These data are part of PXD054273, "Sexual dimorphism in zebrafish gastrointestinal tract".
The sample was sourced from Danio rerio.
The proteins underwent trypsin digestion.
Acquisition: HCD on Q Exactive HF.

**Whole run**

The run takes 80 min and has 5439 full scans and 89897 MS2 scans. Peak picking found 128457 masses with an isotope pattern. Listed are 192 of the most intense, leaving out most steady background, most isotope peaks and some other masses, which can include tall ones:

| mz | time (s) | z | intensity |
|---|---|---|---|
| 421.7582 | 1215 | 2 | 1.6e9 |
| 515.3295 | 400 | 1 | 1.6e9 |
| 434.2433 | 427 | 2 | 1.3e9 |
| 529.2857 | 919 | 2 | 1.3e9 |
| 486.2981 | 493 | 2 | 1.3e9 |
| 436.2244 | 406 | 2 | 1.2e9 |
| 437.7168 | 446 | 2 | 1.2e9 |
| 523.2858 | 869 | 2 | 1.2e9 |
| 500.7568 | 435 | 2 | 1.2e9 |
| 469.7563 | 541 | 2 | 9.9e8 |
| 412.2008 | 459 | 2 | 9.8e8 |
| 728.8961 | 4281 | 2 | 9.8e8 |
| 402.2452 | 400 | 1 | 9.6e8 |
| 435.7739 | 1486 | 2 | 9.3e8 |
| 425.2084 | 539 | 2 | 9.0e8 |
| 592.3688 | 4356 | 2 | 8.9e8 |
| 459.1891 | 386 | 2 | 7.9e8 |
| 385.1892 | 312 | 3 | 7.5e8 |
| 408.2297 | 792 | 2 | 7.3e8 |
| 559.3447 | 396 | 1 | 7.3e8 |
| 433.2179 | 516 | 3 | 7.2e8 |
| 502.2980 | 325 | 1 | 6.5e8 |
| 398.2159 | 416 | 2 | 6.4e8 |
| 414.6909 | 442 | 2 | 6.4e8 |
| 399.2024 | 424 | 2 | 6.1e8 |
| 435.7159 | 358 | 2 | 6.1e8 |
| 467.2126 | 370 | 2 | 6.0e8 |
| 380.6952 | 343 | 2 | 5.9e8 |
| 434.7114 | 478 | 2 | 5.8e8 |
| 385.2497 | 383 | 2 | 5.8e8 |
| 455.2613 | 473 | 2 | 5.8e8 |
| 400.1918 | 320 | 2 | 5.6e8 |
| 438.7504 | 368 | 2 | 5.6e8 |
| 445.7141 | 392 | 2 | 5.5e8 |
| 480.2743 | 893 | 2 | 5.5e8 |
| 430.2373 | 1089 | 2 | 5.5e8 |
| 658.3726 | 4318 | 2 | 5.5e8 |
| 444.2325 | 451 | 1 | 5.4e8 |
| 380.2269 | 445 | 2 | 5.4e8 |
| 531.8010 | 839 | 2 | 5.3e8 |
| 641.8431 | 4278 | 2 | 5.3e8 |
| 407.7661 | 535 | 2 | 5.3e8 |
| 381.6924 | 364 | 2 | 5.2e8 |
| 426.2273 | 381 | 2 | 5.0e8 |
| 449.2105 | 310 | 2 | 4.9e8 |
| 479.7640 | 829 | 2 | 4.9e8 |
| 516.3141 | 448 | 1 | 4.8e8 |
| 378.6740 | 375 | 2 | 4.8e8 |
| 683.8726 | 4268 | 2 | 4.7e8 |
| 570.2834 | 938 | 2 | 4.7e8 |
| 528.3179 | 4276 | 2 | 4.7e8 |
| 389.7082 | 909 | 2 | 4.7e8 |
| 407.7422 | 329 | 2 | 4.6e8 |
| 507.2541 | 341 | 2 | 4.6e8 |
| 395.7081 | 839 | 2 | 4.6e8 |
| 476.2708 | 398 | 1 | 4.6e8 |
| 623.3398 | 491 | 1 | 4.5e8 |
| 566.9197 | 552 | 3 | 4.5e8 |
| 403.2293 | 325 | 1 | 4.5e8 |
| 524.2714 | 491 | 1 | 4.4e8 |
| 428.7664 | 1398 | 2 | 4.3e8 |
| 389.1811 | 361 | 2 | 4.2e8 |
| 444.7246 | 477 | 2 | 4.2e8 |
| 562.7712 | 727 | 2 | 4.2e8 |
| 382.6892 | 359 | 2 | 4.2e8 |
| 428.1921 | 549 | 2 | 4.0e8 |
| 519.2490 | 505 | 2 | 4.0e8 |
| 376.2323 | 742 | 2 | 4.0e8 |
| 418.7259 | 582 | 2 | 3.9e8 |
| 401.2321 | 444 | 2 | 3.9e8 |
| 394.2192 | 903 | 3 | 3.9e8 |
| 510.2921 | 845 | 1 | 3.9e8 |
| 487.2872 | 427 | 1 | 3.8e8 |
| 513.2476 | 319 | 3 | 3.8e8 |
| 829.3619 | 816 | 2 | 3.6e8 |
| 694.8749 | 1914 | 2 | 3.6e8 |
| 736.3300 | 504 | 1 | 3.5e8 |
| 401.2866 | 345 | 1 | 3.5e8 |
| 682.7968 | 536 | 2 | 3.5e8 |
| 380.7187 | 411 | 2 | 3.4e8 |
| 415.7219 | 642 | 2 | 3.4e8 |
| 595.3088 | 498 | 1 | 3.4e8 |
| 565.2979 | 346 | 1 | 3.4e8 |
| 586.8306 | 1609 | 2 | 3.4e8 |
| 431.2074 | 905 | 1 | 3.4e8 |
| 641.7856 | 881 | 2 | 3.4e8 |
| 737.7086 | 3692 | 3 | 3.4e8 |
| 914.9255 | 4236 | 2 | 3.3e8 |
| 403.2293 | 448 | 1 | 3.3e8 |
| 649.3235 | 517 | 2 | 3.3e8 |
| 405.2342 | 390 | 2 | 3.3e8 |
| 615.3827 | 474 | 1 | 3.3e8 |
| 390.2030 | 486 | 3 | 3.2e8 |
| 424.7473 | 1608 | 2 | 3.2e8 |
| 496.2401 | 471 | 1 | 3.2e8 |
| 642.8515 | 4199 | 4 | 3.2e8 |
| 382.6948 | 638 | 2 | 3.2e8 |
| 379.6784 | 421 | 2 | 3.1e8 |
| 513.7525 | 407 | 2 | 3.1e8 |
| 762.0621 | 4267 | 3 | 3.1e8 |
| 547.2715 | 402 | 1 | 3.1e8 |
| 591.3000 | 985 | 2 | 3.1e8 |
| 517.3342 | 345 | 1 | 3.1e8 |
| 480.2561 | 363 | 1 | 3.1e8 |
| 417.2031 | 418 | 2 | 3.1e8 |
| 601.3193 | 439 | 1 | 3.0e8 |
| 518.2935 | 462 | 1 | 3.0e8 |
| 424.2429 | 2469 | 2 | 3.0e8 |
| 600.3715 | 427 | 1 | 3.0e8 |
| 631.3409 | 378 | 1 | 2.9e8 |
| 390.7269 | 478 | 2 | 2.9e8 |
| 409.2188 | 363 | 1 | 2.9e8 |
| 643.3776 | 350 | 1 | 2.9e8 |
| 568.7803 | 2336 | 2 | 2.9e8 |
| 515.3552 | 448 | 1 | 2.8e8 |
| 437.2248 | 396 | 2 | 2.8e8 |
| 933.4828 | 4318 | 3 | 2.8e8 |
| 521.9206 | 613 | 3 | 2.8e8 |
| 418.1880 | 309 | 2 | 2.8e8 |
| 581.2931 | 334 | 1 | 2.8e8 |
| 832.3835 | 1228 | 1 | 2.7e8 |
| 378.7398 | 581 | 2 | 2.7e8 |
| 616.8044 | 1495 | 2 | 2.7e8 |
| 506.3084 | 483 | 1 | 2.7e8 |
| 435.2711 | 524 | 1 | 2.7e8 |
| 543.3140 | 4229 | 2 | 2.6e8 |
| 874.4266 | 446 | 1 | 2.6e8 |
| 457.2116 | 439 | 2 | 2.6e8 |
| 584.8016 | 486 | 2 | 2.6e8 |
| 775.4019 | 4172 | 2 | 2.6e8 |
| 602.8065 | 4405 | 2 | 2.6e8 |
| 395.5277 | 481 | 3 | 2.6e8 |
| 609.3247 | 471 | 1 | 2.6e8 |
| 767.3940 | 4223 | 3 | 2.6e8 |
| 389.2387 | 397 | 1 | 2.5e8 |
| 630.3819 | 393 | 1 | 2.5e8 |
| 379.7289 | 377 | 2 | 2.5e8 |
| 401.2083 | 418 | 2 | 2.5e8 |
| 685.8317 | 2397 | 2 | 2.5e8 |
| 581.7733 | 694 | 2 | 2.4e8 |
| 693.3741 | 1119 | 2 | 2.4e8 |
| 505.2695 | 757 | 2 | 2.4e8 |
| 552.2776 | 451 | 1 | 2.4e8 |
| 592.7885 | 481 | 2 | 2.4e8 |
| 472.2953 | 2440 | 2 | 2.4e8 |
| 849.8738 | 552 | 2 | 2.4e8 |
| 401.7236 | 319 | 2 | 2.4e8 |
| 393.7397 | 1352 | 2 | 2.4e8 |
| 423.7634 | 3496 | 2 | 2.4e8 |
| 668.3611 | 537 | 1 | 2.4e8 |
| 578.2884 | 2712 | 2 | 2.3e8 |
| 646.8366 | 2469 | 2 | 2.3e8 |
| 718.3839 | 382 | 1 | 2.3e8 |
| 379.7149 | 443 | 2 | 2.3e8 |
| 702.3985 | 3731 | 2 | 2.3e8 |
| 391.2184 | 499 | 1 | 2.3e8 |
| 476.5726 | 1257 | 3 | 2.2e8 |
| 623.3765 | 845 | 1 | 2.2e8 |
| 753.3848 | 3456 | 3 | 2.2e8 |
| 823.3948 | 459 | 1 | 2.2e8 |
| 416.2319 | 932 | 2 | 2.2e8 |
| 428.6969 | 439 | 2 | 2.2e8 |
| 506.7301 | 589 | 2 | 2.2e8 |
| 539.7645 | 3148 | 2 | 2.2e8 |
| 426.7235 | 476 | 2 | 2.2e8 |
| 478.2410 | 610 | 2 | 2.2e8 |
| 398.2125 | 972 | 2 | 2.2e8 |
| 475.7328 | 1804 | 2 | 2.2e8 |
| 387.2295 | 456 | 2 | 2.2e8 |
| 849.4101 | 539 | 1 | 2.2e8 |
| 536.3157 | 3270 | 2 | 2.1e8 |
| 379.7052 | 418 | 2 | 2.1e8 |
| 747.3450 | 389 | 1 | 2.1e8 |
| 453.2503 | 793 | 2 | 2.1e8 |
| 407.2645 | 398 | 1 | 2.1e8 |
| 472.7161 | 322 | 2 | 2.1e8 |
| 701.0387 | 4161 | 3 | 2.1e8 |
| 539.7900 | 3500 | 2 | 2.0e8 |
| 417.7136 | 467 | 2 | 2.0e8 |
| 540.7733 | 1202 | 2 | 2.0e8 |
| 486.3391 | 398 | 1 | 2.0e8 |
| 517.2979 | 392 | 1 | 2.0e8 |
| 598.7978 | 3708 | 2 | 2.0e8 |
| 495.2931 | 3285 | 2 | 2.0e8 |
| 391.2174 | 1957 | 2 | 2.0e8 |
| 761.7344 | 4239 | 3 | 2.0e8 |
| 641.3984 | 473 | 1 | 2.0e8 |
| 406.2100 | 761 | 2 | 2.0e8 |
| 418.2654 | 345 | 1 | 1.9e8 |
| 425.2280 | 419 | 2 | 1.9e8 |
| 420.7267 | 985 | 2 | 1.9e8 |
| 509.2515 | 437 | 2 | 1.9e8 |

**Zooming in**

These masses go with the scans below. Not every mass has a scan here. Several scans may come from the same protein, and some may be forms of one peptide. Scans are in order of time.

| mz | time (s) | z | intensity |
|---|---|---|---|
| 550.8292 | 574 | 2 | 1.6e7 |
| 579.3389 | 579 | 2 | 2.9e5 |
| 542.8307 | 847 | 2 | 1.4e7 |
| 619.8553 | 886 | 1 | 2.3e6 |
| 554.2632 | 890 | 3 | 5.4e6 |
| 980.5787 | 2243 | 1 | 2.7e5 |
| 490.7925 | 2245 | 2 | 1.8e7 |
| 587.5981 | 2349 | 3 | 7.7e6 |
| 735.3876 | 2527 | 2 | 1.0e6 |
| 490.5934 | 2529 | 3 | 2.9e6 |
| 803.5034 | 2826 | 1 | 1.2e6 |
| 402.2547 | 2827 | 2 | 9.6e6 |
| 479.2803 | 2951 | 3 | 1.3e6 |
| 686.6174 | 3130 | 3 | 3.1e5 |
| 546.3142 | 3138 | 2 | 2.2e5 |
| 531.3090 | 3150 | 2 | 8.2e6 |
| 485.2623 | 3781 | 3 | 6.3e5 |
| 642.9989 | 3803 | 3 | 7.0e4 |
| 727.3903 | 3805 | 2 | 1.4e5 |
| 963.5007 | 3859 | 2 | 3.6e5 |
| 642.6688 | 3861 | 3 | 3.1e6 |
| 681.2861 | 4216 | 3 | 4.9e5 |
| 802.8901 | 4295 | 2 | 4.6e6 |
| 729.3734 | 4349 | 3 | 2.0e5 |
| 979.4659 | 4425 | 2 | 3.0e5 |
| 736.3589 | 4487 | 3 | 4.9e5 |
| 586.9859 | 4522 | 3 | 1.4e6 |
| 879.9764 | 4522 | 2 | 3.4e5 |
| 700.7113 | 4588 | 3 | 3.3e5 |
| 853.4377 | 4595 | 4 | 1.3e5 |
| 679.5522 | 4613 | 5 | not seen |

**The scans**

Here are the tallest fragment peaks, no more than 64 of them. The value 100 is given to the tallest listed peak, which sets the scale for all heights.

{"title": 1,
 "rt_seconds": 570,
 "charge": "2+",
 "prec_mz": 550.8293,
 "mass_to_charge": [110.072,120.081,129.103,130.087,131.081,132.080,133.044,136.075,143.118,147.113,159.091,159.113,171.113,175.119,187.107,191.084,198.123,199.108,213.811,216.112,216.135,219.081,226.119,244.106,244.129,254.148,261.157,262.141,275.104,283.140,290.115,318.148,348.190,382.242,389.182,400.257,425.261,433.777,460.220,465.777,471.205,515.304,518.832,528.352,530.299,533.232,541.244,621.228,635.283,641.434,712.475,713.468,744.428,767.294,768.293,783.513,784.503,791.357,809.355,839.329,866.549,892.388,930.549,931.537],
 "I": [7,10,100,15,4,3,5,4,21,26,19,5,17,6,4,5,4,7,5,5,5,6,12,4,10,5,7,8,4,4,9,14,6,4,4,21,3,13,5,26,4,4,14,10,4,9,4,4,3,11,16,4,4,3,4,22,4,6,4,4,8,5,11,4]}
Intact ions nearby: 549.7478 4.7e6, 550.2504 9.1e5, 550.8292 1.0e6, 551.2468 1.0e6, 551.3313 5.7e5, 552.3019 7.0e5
Putative peptide: AVM[Oxidation]AAIKPGVK (99%)
Source protein: Xaa-Pro dipeptidase (pepd, Q7SXT5)
Explained peaks:
129.10,y1-H2O
130.09,y1-NH3
143.12,a2
147.11,y1
171.11,b2
254.15,b3-CH4SO
290.12,M[Oxidation]AA internal
318.15,b3
389.18,b4
400.26,y4
433.78,y9-CH4SO^2+
460.22,b5
465.78,y9^2+
515.30,y10^2+
518.83,p-CH4SO^2+
528.35,y5
641.43,y6
712.48,y7
783.51,y8
866.55,y9-CH4SO
930.55,y9

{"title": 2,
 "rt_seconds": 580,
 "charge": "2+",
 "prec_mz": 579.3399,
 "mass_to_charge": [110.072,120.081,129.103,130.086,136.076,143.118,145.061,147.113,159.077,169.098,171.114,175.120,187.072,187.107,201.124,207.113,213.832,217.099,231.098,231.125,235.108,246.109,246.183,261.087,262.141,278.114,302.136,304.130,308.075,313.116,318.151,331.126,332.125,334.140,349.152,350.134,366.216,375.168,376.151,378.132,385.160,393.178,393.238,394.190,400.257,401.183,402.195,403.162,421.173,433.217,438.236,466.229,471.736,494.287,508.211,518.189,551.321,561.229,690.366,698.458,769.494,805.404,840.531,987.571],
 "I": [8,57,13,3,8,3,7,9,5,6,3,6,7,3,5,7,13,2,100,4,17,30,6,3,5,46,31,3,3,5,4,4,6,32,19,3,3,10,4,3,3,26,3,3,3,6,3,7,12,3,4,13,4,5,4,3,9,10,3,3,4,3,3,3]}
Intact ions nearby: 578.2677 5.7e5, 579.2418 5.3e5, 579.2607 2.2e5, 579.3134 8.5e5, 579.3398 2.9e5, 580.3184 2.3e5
Putative peptide: AVM[Oxidation]AAIK[Carbamidomethyl]PGVK (40%)
Source protein: Xaa-Pro dipeptidase (pepd, Q7SXT5), if the peptide is right
Explained peaks:
129.10,y1-H2O
130.09,y1-NH3
143.12,a2
147.11,y1
171.11,b2
246.18,y2
318.15,b3
400.26,y4
494.29,y9^2+
698.46,y6
769.49,y7
840.53,y8
987.57,y9

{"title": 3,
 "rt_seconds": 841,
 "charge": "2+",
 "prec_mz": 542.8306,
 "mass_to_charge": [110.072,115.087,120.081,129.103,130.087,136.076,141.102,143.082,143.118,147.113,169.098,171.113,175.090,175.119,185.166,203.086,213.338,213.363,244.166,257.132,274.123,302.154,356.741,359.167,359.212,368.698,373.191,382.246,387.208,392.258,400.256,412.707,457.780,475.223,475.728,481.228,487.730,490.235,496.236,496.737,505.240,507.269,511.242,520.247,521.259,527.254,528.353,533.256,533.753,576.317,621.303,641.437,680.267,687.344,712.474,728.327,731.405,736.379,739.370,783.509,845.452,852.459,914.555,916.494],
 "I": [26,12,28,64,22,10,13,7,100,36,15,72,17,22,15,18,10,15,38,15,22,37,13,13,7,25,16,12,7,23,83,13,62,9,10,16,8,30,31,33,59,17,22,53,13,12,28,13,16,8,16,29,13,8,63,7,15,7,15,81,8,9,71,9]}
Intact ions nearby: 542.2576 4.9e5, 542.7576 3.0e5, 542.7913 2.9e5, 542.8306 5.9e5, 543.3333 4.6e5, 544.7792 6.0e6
Against scan 1, this peptide measures about 16.00 Da lighter. Shared peaks include scan 1's b2, y1, y4, y5, y6, y7 and y8. Shifted by that mass, divided by the ion's charge: scan 1's b3 to 302.15, b4 to 373.19, y9 to 914.56, y9^2+ to 457.78.
Putative peptide: AVMAAIKPGVK (99%)
Source protein: Xaa-Pro dipeptidase (pepd, Q7SXT5)
Explained peaks:
115.09,AA-CO internal
129.10,y1-H2O
130.09,y1-NH3
143.08,AA internal
143.12,a2
147.11,y1
171.11,b2
175.09,MA-CO internal
203.09,MA internal
274.12,MAA internal
302.15,b3
356.74,y7^2+
373.19,b4
382.25,y4-H2O
387.21,MAAI internal
392.26,y8^2+
400.26,y4
457.78,y9^2+
528.35,y5
641.44,y6
712.47,y7
783.51,y8
914.56,y9

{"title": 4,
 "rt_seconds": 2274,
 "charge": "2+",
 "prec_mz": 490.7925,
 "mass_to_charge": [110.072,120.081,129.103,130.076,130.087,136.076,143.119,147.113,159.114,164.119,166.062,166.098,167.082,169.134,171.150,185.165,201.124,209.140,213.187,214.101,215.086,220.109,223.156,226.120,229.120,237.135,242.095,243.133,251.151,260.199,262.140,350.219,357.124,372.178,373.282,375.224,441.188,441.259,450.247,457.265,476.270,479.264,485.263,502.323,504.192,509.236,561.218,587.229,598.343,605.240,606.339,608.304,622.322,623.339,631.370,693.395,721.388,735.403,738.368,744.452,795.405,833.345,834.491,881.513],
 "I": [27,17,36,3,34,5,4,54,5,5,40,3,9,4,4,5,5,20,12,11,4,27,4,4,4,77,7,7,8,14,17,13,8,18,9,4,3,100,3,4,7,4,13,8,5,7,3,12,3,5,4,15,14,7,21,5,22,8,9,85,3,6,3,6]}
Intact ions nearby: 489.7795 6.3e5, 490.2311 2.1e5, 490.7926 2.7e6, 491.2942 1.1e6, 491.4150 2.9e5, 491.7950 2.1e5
Putative peptide: VHLEELLK (99%)
Source protein: Xaa-Pro dipeptidase (pepd, Q7SXT5)
Explained peaks:
110.07,imm H
129.10,y1-H2O
130.09,y1-NH3
147.11,y1
209.14,a2
223.16,HL-CO internal
237.14,b2
243.13,LE internal
251.15,HL internal
260.20,y2
350.22,b3
372.18,LEE internal
373.28,y3
441.26,y7^2+
479.26,b4
485.26,LEEL internal
502.32,y4
509.24,HLEE internal
608.30,b5
631.37,y5
693.40,a6
721.39,b6
744.45,y6
881.51,y7

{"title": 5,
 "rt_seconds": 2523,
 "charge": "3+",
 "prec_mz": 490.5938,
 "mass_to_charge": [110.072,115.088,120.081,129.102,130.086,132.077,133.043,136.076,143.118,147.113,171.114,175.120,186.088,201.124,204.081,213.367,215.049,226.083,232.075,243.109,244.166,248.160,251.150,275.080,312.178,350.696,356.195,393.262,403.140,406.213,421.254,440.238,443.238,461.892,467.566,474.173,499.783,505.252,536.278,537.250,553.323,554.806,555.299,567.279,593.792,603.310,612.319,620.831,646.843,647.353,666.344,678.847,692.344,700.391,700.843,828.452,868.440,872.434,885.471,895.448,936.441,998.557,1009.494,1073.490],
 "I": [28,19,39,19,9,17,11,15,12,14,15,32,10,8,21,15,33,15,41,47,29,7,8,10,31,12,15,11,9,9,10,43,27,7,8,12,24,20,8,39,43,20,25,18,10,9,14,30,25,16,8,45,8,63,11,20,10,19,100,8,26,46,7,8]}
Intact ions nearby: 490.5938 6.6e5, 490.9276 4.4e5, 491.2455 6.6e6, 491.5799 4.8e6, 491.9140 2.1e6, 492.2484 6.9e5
Putative peptide: IGILHGDVEEM[Oxidation]LK (99%)
Source protein: Xaa-Pro dipeptidase (pepd, Q7SXT5)
Explained peaks:
110.07,imm H
129.10,y1-H2O
130.09,y1-NH3
143.12,a2
147.11,y1
171.11,b2
505.25,y9-CH4SO^2+
536.28,y4
537.25,y9^2+
593.79,y10^2+
646.84,y12-CH4SO^2+
678.85,y12^2+
872.43,y8-CH4SO
936.44,y8
1009.49,y9-CH4SO
1073.49,y9
Looks chimeric with: AC[Carbamidomethyl]NQLGQFLQHR [z=3] - y1 175.12, b2 232.08, y2 312.18, y3 440.24, y4 553.32, y5 700.39, y6 828.45, y7 885.47, y8 998.56

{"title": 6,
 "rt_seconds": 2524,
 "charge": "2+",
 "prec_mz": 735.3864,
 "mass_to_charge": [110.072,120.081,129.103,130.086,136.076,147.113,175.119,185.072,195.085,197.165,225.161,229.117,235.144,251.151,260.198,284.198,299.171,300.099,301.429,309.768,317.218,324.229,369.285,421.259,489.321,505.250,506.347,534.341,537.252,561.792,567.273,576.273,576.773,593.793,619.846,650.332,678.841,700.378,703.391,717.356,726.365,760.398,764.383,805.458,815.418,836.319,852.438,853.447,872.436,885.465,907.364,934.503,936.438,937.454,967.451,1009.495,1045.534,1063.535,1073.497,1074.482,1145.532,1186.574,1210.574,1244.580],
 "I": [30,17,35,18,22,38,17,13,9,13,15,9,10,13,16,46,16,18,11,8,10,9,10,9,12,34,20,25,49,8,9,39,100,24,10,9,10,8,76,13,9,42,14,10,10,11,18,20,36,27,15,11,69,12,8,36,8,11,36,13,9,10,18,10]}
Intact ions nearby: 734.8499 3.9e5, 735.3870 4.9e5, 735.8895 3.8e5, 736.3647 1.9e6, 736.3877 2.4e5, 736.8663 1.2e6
Same neutral mass as scan 5, in a different charge state and at about the same time. The peaks in common include that scan's y1, y8, y9, y9^2+, y10^2+ and y12^2+.
Putative peptide: IGILHGDVEEM[Oxidation]LK (99%)
Source protein: Xaa-Pro dipeptidase (pepd, Q7SXT5)
Explained peaks:
110.07,imm H
129.10,y1-H2O
130.09,y1-NH3
147.11,y1
260.20,y2
284.20,b3
421.26,GILH internal
505.25,y9-CH4SO^2+
506.35,a5
534.34,b5
537.25,y9^2+
561.79,y10-CH4SO^2+
593.79,y10^2+
650.33,y11^2+
678.84,y12^2+
703.39,p-CH4SO^2+
764.38,y6
805.46,b8
815.42,y7-CH4SO
872.44,y8-CH4SO
934.50,b9
936.44,y8
1009.50,y9-CH4SO
1045.53,b10-H2O
1063.54,b10
1073.50,y9
1186.57,y10
1210.57,b11

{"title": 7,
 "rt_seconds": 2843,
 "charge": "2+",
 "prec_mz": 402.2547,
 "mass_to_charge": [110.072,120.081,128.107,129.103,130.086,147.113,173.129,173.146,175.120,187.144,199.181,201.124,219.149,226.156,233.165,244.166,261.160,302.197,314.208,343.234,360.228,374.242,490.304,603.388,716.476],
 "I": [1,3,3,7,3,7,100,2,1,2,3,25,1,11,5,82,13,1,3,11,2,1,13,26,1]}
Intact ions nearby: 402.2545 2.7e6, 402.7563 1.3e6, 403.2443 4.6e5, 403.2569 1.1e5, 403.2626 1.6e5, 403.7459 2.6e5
Putative peptide: SLLFVPK (99%)
Source protein: Xaa-Pro dipeptidase (pepd, Q7SXT5)
Explained peaks:
120.08,imm F
129.10,y1-H2O
130.09,y1-NH3
147.11,y1
173.13,a2
201.12,b2
226.16,y2-H2O
233.17,LF-CO internal
244.17,y2
261.16,LF internal
302.20,y5^2+
314.21,b3
343.23,y3
360.23,LFV internal
374.24,LLF internal
490.30,y4
603.39,y5
716.48,y6

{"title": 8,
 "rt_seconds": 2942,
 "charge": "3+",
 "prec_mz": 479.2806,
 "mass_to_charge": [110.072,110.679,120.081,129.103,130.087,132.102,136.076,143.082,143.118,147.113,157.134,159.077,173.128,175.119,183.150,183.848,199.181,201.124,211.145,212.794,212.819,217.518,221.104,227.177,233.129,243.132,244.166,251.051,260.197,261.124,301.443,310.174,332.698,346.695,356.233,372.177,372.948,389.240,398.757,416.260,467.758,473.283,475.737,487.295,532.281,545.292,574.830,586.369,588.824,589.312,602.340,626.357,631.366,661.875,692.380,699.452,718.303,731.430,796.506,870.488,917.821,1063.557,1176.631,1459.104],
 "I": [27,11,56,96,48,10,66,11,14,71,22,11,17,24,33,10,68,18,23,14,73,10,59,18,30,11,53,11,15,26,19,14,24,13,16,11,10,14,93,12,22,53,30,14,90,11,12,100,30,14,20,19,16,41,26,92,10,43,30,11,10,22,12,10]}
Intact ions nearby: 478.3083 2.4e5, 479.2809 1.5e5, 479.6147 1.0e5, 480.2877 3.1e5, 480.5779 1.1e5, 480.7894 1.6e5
Relative to scan 4, this peptide measures about 455.25 Da heavier. Shared peaks include that scan's y1, y2 and y5. Shifted by that mass: scan 4's b2 to 692.38 (b6 here), b5 to 1063.56 (b9 here), b6 to 1176.63 (b10 here).
Putative peptide: LADRVHLEELLK (98%)
Source protein: Xaa-Pro dipeptidase (pepd, Q7SXT5)
Explained peaks:
110.07,imm H
129.10,y1-H2O
130.09,y1-NH3
147.11,y1
157.13,a2
260.20,y2
346.70,b6^2+
372.18,LEE internal
467.76,b8^2+
473.28,p-H2O^3+
532.28,b9^2+
588.82,b10^2+
626.36,y10^2+
631.37,y5
661.88,y11^2+
692.38,b6
1063.56,b9
1176.63,b10

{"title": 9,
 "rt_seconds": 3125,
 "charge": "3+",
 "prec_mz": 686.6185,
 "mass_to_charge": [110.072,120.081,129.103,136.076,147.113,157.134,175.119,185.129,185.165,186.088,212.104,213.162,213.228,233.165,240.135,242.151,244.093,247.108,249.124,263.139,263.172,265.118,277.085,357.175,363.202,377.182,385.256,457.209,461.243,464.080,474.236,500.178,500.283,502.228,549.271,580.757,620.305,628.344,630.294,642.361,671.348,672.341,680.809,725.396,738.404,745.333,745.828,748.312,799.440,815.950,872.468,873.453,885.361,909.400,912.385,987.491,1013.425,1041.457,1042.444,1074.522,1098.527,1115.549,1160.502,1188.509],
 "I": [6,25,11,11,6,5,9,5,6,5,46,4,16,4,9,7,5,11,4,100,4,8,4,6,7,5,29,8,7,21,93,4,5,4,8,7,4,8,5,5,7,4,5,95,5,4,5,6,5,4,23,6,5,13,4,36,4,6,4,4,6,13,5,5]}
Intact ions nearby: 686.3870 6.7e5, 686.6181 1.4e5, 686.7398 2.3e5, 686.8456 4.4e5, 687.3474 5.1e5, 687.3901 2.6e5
Putative peptide: EYEM[Oxidation]ESLFQHYC[Carbamidomethyl]YSR (90%)
Source protein: Xaa-Pro dipeptidase (pepd, Q7SXT5)
Explained peaks:
110.07,imm H
120.08,imm F
136.08,imm Y
175.12,y1
265.12,a2
580.76,y8^2+
680.81,y10^2+
745.33,y11^2+
745.83,y11^2+ isotope
748.31,y5
885.36,y6
1013.43,y7
1160.50,y8

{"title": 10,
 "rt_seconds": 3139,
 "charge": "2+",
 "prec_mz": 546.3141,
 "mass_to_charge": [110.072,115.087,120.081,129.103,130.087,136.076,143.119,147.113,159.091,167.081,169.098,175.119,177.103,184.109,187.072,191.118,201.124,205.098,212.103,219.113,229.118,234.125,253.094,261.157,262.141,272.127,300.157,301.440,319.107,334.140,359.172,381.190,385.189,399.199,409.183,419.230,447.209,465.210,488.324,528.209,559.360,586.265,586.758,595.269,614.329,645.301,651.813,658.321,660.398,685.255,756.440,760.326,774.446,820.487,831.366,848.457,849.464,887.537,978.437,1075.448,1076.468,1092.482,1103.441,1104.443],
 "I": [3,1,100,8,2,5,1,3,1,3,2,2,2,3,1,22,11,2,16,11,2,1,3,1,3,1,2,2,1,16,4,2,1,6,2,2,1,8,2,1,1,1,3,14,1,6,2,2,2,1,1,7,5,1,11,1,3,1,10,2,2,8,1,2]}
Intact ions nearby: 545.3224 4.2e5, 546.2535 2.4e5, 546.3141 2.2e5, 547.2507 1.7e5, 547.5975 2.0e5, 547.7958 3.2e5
Putative peptide: GFINTAVLTR (85%)
Source protein: Xaa-Pro dipeptidase (pepd, Q7SXT5)
Explained peaks:
120.08,imm F
175.12,y1
177.10,a2
205.10,b2
488.32,y4
559.36,y5
660.40,y6
756.44,y7-H2O
774.45,y7
887.54,y8

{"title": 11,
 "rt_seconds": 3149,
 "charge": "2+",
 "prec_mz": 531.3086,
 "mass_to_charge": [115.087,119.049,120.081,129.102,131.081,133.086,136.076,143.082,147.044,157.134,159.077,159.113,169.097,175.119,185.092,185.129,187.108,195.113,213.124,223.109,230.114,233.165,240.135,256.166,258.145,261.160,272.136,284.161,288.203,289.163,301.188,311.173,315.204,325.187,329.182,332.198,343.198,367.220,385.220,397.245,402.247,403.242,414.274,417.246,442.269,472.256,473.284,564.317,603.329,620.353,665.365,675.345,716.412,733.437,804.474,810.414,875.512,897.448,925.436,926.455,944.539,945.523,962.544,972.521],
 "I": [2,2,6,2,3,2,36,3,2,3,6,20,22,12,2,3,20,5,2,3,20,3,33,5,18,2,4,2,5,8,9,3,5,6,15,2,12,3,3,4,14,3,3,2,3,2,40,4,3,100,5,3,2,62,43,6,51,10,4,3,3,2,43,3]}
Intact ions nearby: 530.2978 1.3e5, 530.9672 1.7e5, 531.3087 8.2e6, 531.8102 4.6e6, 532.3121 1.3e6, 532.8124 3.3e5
Putative peptide: VSAALFALNR (99%)
Source protein: Xaa-Pro dipeptidase (pepd, Q7SXT5)
Explained peaks:
115.09,AA-CO internal
120.08,imm F
131.08,SA-CO internal
143.08,AA internal
157.13,AL-CO internal
159.08,SA internal
159.11,a2
169.10,b2-H2O
175.12,y1
185.13,AL internal
187.11,b2
230.11,SAA internal
233.17,LF-CO internal
240.14,b3-H2O
256.17,AAL internal
258.15,b3
261.16,LF internal
272.14,y2-NH3
289.16,y2
301.19,a4
311.17,b4-H2O
329.18,b4
332.20,ALF internal
343.20,SAAL internal
367.22,y6^2+
385.22,y3-NH3
402.25,y3
414.27,a5
442.27,b5
473.28,y4
603.33,y5-NH3
620.35,y5
716.41,y6-NH3
733.44,y6
804.47,y7
875.51,y8
944.54,y9-H2O
945.52,y9-NH3
962.54,y9

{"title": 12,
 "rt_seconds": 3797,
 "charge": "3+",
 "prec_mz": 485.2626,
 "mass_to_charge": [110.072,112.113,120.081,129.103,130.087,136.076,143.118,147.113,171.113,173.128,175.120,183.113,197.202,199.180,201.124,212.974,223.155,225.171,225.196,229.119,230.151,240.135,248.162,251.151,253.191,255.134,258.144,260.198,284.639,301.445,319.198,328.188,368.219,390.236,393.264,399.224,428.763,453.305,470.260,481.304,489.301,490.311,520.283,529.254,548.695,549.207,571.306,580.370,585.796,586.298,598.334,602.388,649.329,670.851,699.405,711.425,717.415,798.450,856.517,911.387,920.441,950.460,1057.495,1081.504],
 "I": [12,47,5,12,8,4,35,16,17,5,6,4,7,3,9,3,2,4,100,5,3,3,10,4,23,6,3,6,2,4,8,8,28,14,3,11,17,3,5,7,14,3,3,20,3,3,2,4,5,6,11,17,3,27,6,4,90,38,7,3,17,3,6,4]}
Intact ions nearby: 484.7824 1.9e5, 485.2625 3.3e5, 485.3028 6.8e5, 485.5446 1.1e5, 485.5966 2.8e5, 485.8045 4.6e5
Relative to scan 6, the neutral mass is about 15.99 Da lighter. Shared peaks include that scan's y1 and y2. Shifted by that mass, divided by the ion's charge: that scan's y8 to 920.44, y9 to 1057.50, y9^2+ to 529.25, y10^2+ to 585.80, y12^2+ to 670.85.
Putative peptide: IGILHGDVEEMLK (99%)
Source protein: Xaa-Pro dipeptidase (pepd, Q7SXT5)
Explained peaks:
110.07,imm H
129.10,y1-H2O
130.09,y1-NH3
143.12,a2
147.11,y1
171.11,b2
260.20,y2
520.28,y4
529.25,y9^2+
585.80,y10^2+
586.30,y10^2+ isotope
649.33,y5
670.85,y12^2+
920.44,y8
1057.50,y9

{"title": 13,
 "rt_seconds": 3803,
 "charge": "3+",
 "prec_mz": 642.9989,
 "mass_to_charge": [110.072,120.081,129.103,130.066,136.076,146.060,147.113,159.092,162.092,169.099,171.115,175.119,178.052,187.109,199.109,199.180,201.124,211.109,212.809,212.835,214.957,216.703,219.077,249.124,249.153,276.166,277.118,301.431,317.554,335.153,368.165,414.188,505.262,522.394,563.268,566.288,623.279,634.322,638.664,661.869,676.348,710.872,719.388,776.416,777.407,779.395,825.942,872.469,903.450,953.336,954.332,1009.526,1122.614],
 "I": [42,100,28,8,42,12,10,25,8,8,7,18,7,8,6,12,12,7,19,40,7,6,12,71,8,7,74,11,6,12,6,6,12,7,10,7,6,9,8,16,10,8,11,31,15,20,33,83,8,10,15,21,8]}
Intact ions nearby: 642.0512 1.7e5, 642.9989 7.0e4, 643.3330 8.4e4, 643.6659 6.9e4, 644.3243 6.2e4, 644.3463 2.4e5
Putative peptide: FEVNN[Deamidated]SLLHPVIVEC[Carbamidomethyl]R (85%); else FEVN[Deamidated]NSLLHPVIVEC[Carbamidomethyl]R (15%)
Localization is not certain.
Source protein: Xaa-Pro dipeptidase (pepd, Q7SXT5)
Explained peaks, taking the likeliest candidate:
110.07,imm H
120.08,imm F
175.12,y1
201.12,SL internal
249.12,a2
277.12,b2
335.15,y2
505.26,y8^2+
563.27,y4
661.87,y11^2+
676.35,y5
710.87,y12-NH3^2+
719.39,y12^2+
776.42,y13^2+
825.94,y14^2+
872.47,y7
1009.53,y8
1122.61,y9

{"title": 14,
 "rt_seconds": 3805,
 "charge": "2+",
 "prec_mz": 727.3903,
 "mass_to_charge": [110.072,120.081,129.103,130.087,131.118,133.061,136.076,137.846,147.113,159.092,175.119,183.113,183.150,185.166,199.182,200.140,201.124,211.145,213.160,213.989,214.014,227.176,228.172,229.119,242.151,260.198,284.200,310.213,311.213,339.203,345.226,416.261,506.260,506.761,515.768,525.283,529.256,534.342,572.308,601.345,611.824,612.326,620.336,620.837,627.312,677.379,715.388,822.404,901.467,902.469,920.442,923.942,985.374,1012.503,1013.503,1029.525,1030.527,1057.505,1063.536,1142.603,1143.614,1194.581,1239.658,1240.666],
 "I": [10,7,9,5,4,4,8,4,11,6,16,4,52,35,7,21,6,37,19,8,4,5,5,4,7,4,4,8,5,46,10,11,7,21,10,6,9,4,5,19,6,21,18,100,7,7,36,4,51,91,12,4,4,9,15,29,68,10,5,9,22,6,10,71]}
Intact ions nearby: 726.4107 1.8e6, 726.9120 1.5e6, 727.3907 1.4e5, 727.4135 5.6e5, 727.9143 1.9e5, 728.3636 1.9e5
The same neutral mass as scan 12, at another charge and at about the same time. Shared peaks include scan 12's y1, y2, y8, y9 and y9^2+.
Putative peptide: IGILHGDVEEMLK (90%)
Source protein: Xaa-Pro dipeptidase (pepd, Q7SXT5)
Explained peaks:
110.07,imm H
129.10,y1-H2O
130.09,y1-NH3
147.11,y1
260.20,y2
284.20,b3
529.26,y9^2+
534.34,b5
920.44,y8
1057.51,y9
1063.54,b10
1194.58,b11
Looks chimeric with: VLPLQWNGQAGLR [z=2] - y1 175.12, b2 213.16, b3 310.21, y3 345.23, y4 416.26, y6 601.35, y7 715.39, y8 901.47, y9 1029.53, y10 1142.60, y11 1239.66

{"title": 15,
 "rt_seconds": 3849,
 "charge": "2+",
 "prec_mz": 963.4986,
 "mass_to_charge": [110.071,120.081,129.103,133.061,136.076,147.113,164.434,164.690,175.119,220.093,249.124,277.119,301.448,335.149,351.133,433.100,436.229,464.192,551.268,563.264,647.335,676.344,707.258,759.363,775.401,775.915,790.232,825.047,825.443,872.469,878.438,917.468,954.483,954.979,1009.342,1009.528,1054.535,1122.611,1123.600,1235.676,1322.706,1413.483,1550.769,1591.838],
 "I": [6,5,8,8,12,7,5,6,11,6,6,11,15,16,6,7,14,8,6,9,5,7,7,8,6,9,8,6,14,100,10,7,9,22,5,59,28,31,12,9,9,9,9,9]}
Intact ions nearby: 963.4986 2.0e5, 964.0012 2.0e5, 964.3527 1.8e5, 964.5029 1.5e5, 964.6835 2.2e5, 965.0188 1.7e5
Relative to scan 13, the neutral mass is about 0.99 Da lighter. Shared peaks include scan 13's b2, y1, y2, y4, y5, y7, y8 and y9. Shifted by that mass, divided by the ion's charge: that scan's y13^2+ to 775.92, y14^2+ to 825.44.
Putative peptide: FEVNNSLLHPVIVEC[Carbamidomethyl]R (99%)
Source protein: Xaa-Pro dipeptidase (pepd, Q7SXT5)
Explained peaks:
110.07,imm H
120.08,imm F
175.12,y1
249.12,a2
277.12,b2
335.15,y2
464.19,y3
563.26,y4
676.34,y5
775.40,y6
775.92,y13^2+
825.44,y14^2+
872.47,y7
917.47,b8
954.48,p-H2O^2+
954.98,p-NH3^2+
1009.53,y8
1054.54,b9
1122.61,y9
1235.68,y10
1322.71,y11
1591.84,b14

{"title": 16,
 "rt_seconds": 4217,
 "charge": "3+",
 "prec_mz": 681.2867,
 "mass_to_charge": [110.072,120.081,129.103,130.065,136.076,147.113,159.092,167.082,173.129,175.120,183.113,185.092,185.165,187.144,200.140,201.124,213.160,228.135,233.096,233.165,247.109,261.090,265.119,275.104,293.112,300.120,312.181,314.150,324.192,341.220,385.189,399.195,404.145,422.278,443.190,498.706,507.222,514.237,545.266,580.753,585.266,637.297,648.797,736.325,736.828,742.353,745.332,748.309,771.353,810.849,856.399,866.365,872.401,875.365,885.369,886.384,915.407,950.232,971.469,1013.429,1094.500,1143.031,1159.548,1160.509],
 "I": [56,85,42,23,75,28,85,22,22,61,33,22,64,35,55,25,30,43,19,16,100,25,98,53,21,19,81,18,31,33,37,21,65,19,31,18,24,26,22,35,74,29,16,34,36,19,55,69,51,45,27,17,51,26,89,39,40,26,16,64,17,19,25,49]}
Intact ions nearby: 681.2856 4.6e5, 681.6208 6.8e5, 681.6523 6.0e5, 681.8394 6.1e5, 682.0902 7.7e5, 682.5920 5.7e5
Compared with scan 9, the neutral mass is about 16.00 Da lighter. Shared peaks include scan 9's y1, y5, y6, y7, y8, y8^2+ and y11^2+.
Putative peptide: EYEMESLFQHYC[Carbamidomethyl]YSR (99%)
Source protein: Xaa-Pro dipeptidase (pepd, Q7SXT5)
Explained peaks:
110.07,imm H
120.08,imm F
136.08,imm Y
173.13,SL-CO internal
175.12,y1
183.11,SL-H2O internal
201.12,SL internal
233.10,EM-CO internal
261.09,EM internal
265.12,a2
275.10,b2-H2O
293.11,b2
404.15,b3-H2O
443.19,y6^2+
498.71,y7-NH3^2+
507.22,y7^2+
580.75,y8^2+
637.30,y9^2+
736.33,y11-H2O^2+
736.83,y11-NH3^2+
745.33,y11^2+
748.31,y5
810.85,y12^2+
866.37,y13-H2O^2+
875.37,y13^2+
885.37,y6
1013.43,y7
1160.51,y8

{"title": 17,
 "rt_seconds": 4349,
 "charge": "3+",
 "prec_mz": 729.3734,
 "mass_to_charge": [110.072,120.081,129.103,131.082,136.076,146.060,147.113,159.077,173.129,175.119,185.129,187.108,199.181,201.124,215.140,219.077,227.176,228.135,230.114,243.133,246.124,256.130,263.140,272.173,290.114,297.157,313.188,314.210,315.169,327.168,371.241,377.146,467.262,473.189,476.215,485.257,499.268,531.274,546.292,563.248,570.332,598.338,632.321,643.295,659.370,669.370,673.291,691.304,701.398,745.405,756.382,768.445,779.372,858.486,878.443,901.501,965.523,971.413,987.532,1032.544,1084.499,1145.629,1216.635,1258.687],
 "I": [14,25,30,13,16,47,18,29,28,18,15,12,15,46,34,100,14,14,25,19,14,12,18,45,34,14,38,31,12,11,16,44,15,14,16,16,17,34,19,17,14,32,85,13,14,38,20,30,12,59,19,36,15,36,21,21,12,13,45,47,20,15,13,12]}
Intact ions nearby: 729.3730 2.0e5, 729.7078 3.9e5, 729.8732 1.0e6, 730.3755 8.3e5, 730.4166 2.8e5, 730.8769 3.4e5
Putative peptide: IEDDIAVTADGVELLTC[Carbamidomethyl]VPR (99%)
Source protein: Xaa-Pro dipeptidase (pepd, Q7SXT5)
Explained peaks:
175.12,y1
215.14,a2
243.13,b2
272.17,y2
371.24,y3
473.19,b4
531.27,y4
632.32,y5
745.41,y6
756.38,b7
858.49,y7
987.53,y8

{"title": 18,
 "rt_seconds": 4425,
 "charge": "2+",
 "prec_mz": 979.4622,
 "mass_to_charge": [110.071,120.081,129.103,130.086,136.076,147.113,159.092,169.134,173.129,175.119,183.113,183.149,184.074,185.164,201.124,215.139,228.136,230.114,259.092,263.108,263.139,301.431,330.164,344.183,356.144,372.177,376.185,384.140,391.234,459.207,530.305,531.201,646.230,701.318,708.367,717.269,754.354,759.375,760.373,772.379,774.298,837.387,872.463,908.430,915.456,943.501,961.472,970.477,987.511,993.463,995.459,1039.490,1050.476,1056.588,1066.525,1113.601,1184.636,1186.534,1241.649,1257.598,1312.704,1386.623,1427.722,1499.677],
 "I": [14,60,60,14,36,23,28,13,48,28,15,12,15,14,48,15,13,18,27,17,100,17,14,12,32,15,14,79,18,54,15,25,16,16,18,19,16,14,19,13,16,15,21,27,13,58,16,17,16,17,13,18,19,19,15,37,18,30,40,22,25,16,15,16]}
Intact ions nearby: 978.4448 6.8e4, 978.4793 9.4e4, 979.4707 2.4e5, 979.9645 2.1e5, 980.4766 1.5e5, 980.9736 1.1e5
Putative peptide: TVEEIEAFMAEETSKPF (99%)
Source protein: Xaa-Pro dipeptidase (pepd, Q7SXT5)
Explained peaks:
120.08,imm F
173.13,a2
183.11,b2-H2O
201.12,b2
263.14,y2
330.16,b3
372.18,EEI internal
391.23,y3
459.21,b4
708.37,y6
754.35,b7-H2O
772.38,b7
837.39,y7
908.43,y8
1039.49,y9
1050.48,b9
1186.53,y10
1257.60,y11
1386.62,y12

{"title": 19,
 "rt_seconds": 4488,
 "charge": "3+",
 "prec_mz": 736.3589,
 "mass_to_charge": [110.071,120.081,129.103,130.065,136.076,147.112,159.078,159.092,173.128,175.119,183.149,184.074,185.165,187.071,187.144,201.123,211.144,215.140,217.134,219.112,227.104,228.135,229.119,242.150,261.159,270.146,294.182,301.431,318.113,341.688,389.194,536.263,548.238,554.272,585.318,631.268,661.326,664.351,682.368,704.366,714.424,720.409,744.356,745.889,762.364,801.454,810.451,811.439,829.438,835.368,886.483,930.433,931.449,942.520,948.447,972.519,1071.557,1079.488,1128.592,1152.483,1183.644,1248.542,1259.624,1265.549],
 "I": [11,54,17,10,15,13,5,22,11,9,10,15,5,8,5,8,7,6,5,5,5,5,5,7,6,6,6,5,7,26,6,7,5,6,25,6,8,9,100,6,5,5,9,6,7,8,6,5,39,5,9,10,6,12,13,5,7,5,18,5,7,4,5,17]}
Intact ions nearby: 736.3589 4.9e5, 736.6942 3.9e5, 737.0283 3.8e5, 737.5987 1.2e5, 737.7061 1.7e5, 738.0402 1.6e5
Putative peptide: LPESYATWMGEIFPPGHFK (99%)
Source protein: Xaa-Pro dipeptidase (pepd, Q7SXT5)
Explained peaks:
110.07,imm H
120.08,imm F
129.10,y1-H2O
136.08,imm Y
147.11,y1
159.08,GE-CO internal
159.09,imm W
183.15,a2
187.07,GE internal
211.14,b2
227.10,PE internal
261.16,IF internal
294.18,y2
318.11,MGE internal
341.69,y6^2+
389.19,PPGH internal
536.26,PPGHF internal
548.24,PESYA internal
585.32,y5
661.33,b6
682.37,y6
744.36,b7-H2O
762.36,b7
829.44,y7
930.43,b8-H2O
942.52,y8
948.45,b8
1071.56,y9
1079.49,b9
1128.59,y10
1259.62,y11
1265.55,b11

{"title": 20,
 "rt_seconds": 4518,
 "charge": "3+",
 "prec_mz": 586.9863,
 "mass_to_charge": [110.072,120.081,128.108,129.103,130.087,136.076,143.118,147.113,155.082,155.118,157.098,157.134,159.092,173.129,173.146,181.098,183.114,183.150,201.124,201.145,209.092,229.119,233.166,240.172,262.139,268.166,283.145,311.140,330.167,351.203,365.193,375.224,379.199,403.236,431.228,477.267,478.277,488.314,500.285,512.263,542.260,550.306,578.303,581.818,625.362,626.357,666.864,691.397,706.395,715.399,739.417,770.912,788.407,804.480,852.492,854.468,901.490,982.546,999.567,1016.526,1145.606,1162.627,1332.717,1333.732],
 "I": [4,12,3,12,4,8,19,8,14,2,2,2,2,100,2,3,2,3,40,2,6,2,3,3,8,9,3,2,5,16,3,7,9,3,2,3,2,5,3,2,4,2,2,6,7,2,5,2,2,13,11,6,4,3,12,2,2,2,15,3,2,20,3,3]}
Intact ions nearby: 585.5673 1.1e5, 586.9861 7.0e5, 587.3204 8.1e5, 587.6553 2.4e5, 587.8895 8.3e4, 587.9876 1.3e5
Putative peptide: TVEPGIYFINHLLDK (99%)
Source protein: Xaa-Pro dipeptidase (pepd, Q7SXT5)
Explained peaks:
110.07,imm H
120.08,imm F
129.10,y1-H2O
130.09,y1-NH3
136.08,imm Y
147.11,y1
155.08,PG internal
173.13,a2
183.11,b2-H2O
201.12,b2
229.12,VE internal
262.14,y2
268.17,PGI internal
283.15,YF-CO internal
311.14,YF internal
330.17,b3
365.19,INH internal
375.22,y3
431.23,PGIY internal
477.27,y12^3+
478.28,INHL internal
488.31,y4
500.29,y8^2+
512.26,FINH internal
581.82,y9^2+
625.36,y5
666.86,y11^2+
706.40,y12-H2O^2+
715.40,y12^2+
739.42,y6
770.91,y13-H2O^2+
852.49,y7
982.55,y8-NH3
999.57,y8
1145.61,y9-NH3
1162.63,y9
1332.72,y11

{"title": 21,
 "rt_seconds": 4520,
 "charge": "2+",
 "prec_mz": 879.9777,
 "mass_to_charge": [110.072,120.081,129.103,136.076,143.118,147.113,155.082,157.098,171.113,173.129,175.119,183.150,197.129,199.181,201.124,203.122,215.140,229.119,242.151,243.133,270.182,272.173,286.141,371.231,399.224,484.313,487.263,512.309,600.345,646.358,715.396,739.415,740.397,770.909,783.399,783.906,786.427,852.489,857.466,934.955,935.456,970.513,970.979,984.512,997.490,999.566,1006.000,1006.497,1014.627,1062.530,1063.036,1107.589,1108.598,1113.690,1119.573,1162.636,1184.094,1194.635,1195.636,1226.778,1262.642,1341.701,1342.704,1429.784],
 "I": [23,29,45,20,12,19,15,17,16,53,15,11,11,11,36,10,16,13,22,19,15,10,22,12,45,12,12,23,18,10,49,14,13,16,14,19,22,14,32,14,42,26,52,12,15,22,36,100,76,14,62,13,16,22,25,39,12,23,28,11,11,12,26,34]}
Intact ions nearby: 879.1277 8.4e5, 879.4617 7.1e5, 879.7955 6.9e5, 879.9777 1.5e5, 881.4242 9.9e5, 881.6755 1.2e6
Same neutral mass as scan 20, at another charge and at about the same time. Recurring here: scan 20's b2, y1, y6, y7, y8, y9 and y12^2+.
Putative peptide: TVEPGIYFINHLLDK (99%)
Source protein: Xaa-Pro dipeptidase (pepd, Q7SXT5)
Explained peaks:
110.07,imm H
120.08,imm F
129.10,y1-H2O
136.08,imm Y
147.11,y1
173.13,a2
201.12,b2
715.40,y12^2+
739.42,y6
740.40,b13-H2O^2+
770.91,y13-H2O^2+
852.49,y7
999.57,y8
1162.64,y9
1429.78,y12

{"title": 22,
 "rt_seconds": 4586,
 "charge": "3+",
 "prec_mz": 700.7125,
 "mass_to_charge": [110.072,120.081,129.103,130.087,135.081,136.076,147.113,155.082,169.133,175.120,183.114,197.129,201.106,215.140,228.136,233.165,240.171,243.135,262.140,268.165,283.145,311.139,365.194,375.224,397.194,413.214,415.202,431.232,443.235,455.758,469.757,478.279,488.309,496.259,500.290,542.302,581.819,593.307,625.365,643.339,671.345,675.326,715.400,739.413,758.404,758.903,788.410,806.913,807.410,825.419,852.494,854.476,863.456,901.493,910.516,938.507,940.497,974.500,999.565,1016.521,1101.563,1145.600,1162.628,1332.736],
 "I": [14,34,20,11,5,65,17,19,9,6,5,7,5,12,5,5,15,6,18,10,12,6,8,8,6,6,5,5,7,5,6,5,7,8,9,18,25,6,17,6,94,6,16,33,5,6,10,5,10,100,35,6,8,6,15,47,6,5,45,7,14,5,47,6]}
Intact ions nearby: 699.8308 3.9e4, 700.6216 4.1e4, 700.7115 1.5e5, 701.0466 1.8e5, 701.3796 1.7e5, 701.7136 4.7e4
Putative peptide: M[Oxidation]VLTVE[Dehydrated]PGIYFINHLLDK (45%); else M[Oxidation]VLT[Dehydrated]VEPGIYFINHLLDK (40%)
Localization is not certain.
Source protein: Xaa-Pro dipeptidase (pepd, Q7SXT5)
Explained peaks, taking the likeliest candidate:
110.07,imm H
120.08,imm F
129.10,y1-H2O
130.09,y1-NH3
136.08,imm Y
147.11,y1
155.08,PG internal
183.11,b2-CH4SO
197.13,LT-H2O internal
215.14,LT internal
228.14,IN internal
262.14,y2
268.17,PGI internal
283.15,YF-CO internal
311.14,YF internal
365.19,INH internal
375.22,y3
431.23,PGIY internal
443.24,b4-H2O
478.28,INHL internal
488.31,y4
500.29,y8^2+
542.30,b5-H2O
581.82,y9^2+
625.37,y5
671.35,b6
715.40,y12^2+
739.41,y6
806.91,b14^2+
807.41,b8-H2O
825.42,b8
852.49,y7
863.46,b15^2+
938.51,b9
999.57,y8
1101.56,b10
1145.60,y9-NH3
1162.63,y9
1332.74,y11

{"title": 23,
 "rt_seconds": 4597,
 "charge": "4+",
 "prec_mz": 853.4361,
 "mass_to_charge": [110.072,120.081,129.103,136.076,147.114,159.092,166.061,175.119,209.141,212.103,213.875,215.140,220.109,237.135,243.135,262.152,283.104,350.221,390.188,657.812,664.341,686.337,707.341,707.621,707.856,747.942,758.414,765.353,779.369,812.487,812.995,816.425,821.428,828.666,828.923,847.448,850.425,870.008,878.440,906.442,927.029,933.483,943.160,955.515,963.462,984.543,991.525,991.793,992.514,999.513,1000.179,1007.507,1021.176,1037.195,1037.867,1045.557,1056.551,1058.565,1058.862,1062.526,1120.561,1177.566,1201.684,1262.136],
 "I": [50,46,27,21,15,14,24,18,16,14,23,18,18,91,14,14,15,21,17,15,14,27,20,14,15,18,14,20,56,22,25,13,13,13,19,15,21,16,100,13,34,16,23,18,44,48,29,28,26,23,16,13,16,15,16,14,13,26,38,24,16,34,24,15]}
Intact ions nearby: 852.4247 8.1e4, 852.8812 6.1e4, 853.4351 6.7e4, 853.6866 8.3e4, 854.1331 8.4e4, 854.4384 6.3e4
Putative peptide: VHLGSVFM[Oxidation]PHGLGHLLGIDVHDVGGYPEGVER as its M+1 isotope (85%)
Source protein: Xaa-Pro dipeptidase (pepd, Q7SXT5)
Explained peaks:
110.07,imm H
120.08,imm F
136.08,imm Y
175.12,y1
209.14,a2
237.14,b2
350.22,b3
657.81,y12^2+
686.34,y6
707.34,y13^2+
816.43,b23^3+
847.45,b16-H2O^2+
906.44,y8
963.46,y9
1062.53,y10
1177.57,y11
1262.14,y24^2+

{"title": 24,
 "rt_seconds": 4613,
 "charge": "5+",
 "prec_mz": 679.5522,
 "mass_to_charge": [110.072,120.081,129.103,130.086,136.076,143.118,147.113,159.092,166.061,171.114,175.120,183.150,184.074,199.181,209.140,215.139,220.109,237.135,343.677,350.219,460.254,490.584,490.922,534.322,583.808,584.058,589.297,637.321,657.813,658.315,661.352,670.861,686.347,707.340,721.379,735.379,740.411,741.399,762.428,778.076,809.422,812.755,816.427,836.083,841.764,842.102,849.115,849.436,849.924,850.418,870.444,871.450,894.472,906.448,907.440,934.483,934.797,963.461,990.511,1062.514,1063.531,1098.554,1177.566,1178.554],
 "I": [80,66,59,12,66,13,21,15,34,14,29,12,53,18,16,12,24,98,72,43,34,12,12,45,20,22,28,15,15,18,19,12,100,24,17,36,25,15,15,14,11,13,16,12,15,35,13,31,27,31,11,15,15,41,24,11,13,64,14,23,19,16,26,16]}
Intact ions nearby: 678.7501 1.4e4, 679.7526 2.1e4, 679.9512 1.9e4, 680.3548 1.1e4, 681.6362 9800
Putative peptide: VHLGSVFMPHGLGHLLGIDVHDVGGYPEGVER (99%)
Source protein: Xaa-Pro dipeptidase (pepd, Q7SXT5)
Explained peaks:
110.07,imm H
120.08,imm F
136.08,imm Y
143.12,LG-CO internal
171.11,LG internal
175.12,y1
209.14,a2
237.14,b2
343.68,y6^2+
350.22,b3
460.25,y4
490.58,b14^3+
490.92,b14^3+ isotope
589.30,y5
657.81,y12^2+
658.32,y12^2+ isotope
686.35,y6
707.34,y13^2+
735.38,b14^2+
740.41,b7
778.08,b22^3+
809.42,y23^3+
841.76,y24^3+
842.10,y24^3+ isotope
849.12,b25^3+
849.92,y16^2+
871.45,b8
906.45,y8
934.48,y26^3+
963.46,y9
1062.51,y10
1177.57,y11

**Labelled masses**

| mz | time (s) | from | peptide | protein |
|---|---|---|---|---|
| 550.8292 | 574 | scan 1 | AVM[Oxidation]AAIKPGVK | pepd |
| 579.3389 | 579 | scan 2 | AVM[Oxidation]AAIK[Carbamidomethyl]PGVK (only a guess) | pepd, if the peptide is right |
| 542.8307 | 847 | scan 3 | AVMAAIKPGVK | pepd |
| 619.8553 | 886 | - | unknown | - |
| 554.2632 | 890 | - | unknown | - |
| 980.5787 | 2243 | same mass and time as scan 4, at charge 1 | VHLEELLK | pepd |
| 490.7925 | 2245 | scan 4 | VHLEELLK | pepd |
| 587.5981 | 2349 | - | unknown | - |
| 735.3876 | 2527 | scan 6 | IGILHGDVEEM[Oxidation]LK | pepd |
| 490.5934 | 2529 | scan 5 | IGILHGDVEEM[Oxidation]LK | pepd |
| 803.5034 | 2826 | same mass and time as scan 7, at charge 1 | SLLFVPK | pepd |
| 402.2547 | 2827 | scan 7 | SLLFVPK | pepd |
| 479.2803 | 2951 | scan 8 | LADRVHLEELLK | pepd |
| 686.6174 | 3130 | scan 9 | EYEM[Oxidation]ESLFQHYC[Carbamidomethyl]YSR | pepd |
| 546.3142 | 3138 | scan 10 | GFINTAVLTR | pepd |
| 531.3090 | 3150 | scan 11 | VSAALFALNR | pepd |
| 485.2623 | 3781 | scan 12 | IGILHGDVEEMLK | pepd |
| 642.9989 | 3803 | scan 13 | FEVNN[Deamidated]SLLHPVIVEC[Carbamidomethyl]R (site uncertain) | pepd |
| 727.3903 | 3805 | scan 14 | IGILHGDVEEMLK | pepd |
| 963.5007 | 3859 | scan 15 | FEVNNSLLHPVIVEC[Carbamidomethyl]R | pepd |
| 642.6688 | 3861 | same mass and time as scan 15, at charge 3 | FEVNNSLLHPVIVEC[Carbamidomethyl]R | pepd |
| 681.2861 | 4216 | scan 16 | EYEMESLFQHYC[Carbamidomethyl]YSR | pepd |
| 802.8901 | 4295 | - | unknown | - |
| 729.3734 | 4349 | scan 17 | IEDDIAVTADGVELLTC[Carbamidomethyl]VPR | pepd |
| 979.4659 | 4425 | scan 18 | TVEEIEAFMAEETSKPF | pepd |
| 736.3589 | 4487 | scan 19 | LPESYATWMGEIFPPGHFK | pepd |
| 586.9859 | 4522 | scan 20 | TVEPGIYFINHLLDK | pepd |
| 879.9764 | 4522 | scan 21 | TVEPGIYFINHLLDK | pepd |
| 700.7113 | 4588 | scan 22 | M[Oxidation]VLTVE[Dehydrated]PGIYFINHLLDK (site uncertain) | pepd |
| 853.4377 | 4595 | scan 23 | VHLGSVFM[Oxidation]PHGLGHLLGIDVHDVGGYPEGVER as its M+1 isotope | pepd |
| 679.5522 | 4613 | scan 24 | VHLGSVFMPHGLGHLLGIDVHDVGGYPEGVER | pepd |

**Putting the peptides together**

- Scans 1, 3, 4, 5, 6, 7, 8, 9, 10, 11, 12, 13, 14, 15, 16, 17, 18, 19, 20, 21, 22, 23 and 24: 15 peptides of Xaa-Pro dipeptidase (pepd, Q7SXT5). These scans cover residues 19-28, 94-119, 170-185, 220-234, 316-326, 333-389, 408-425, 434-443 and 452-488 of its 496 residues. Scan 2 may belong here too.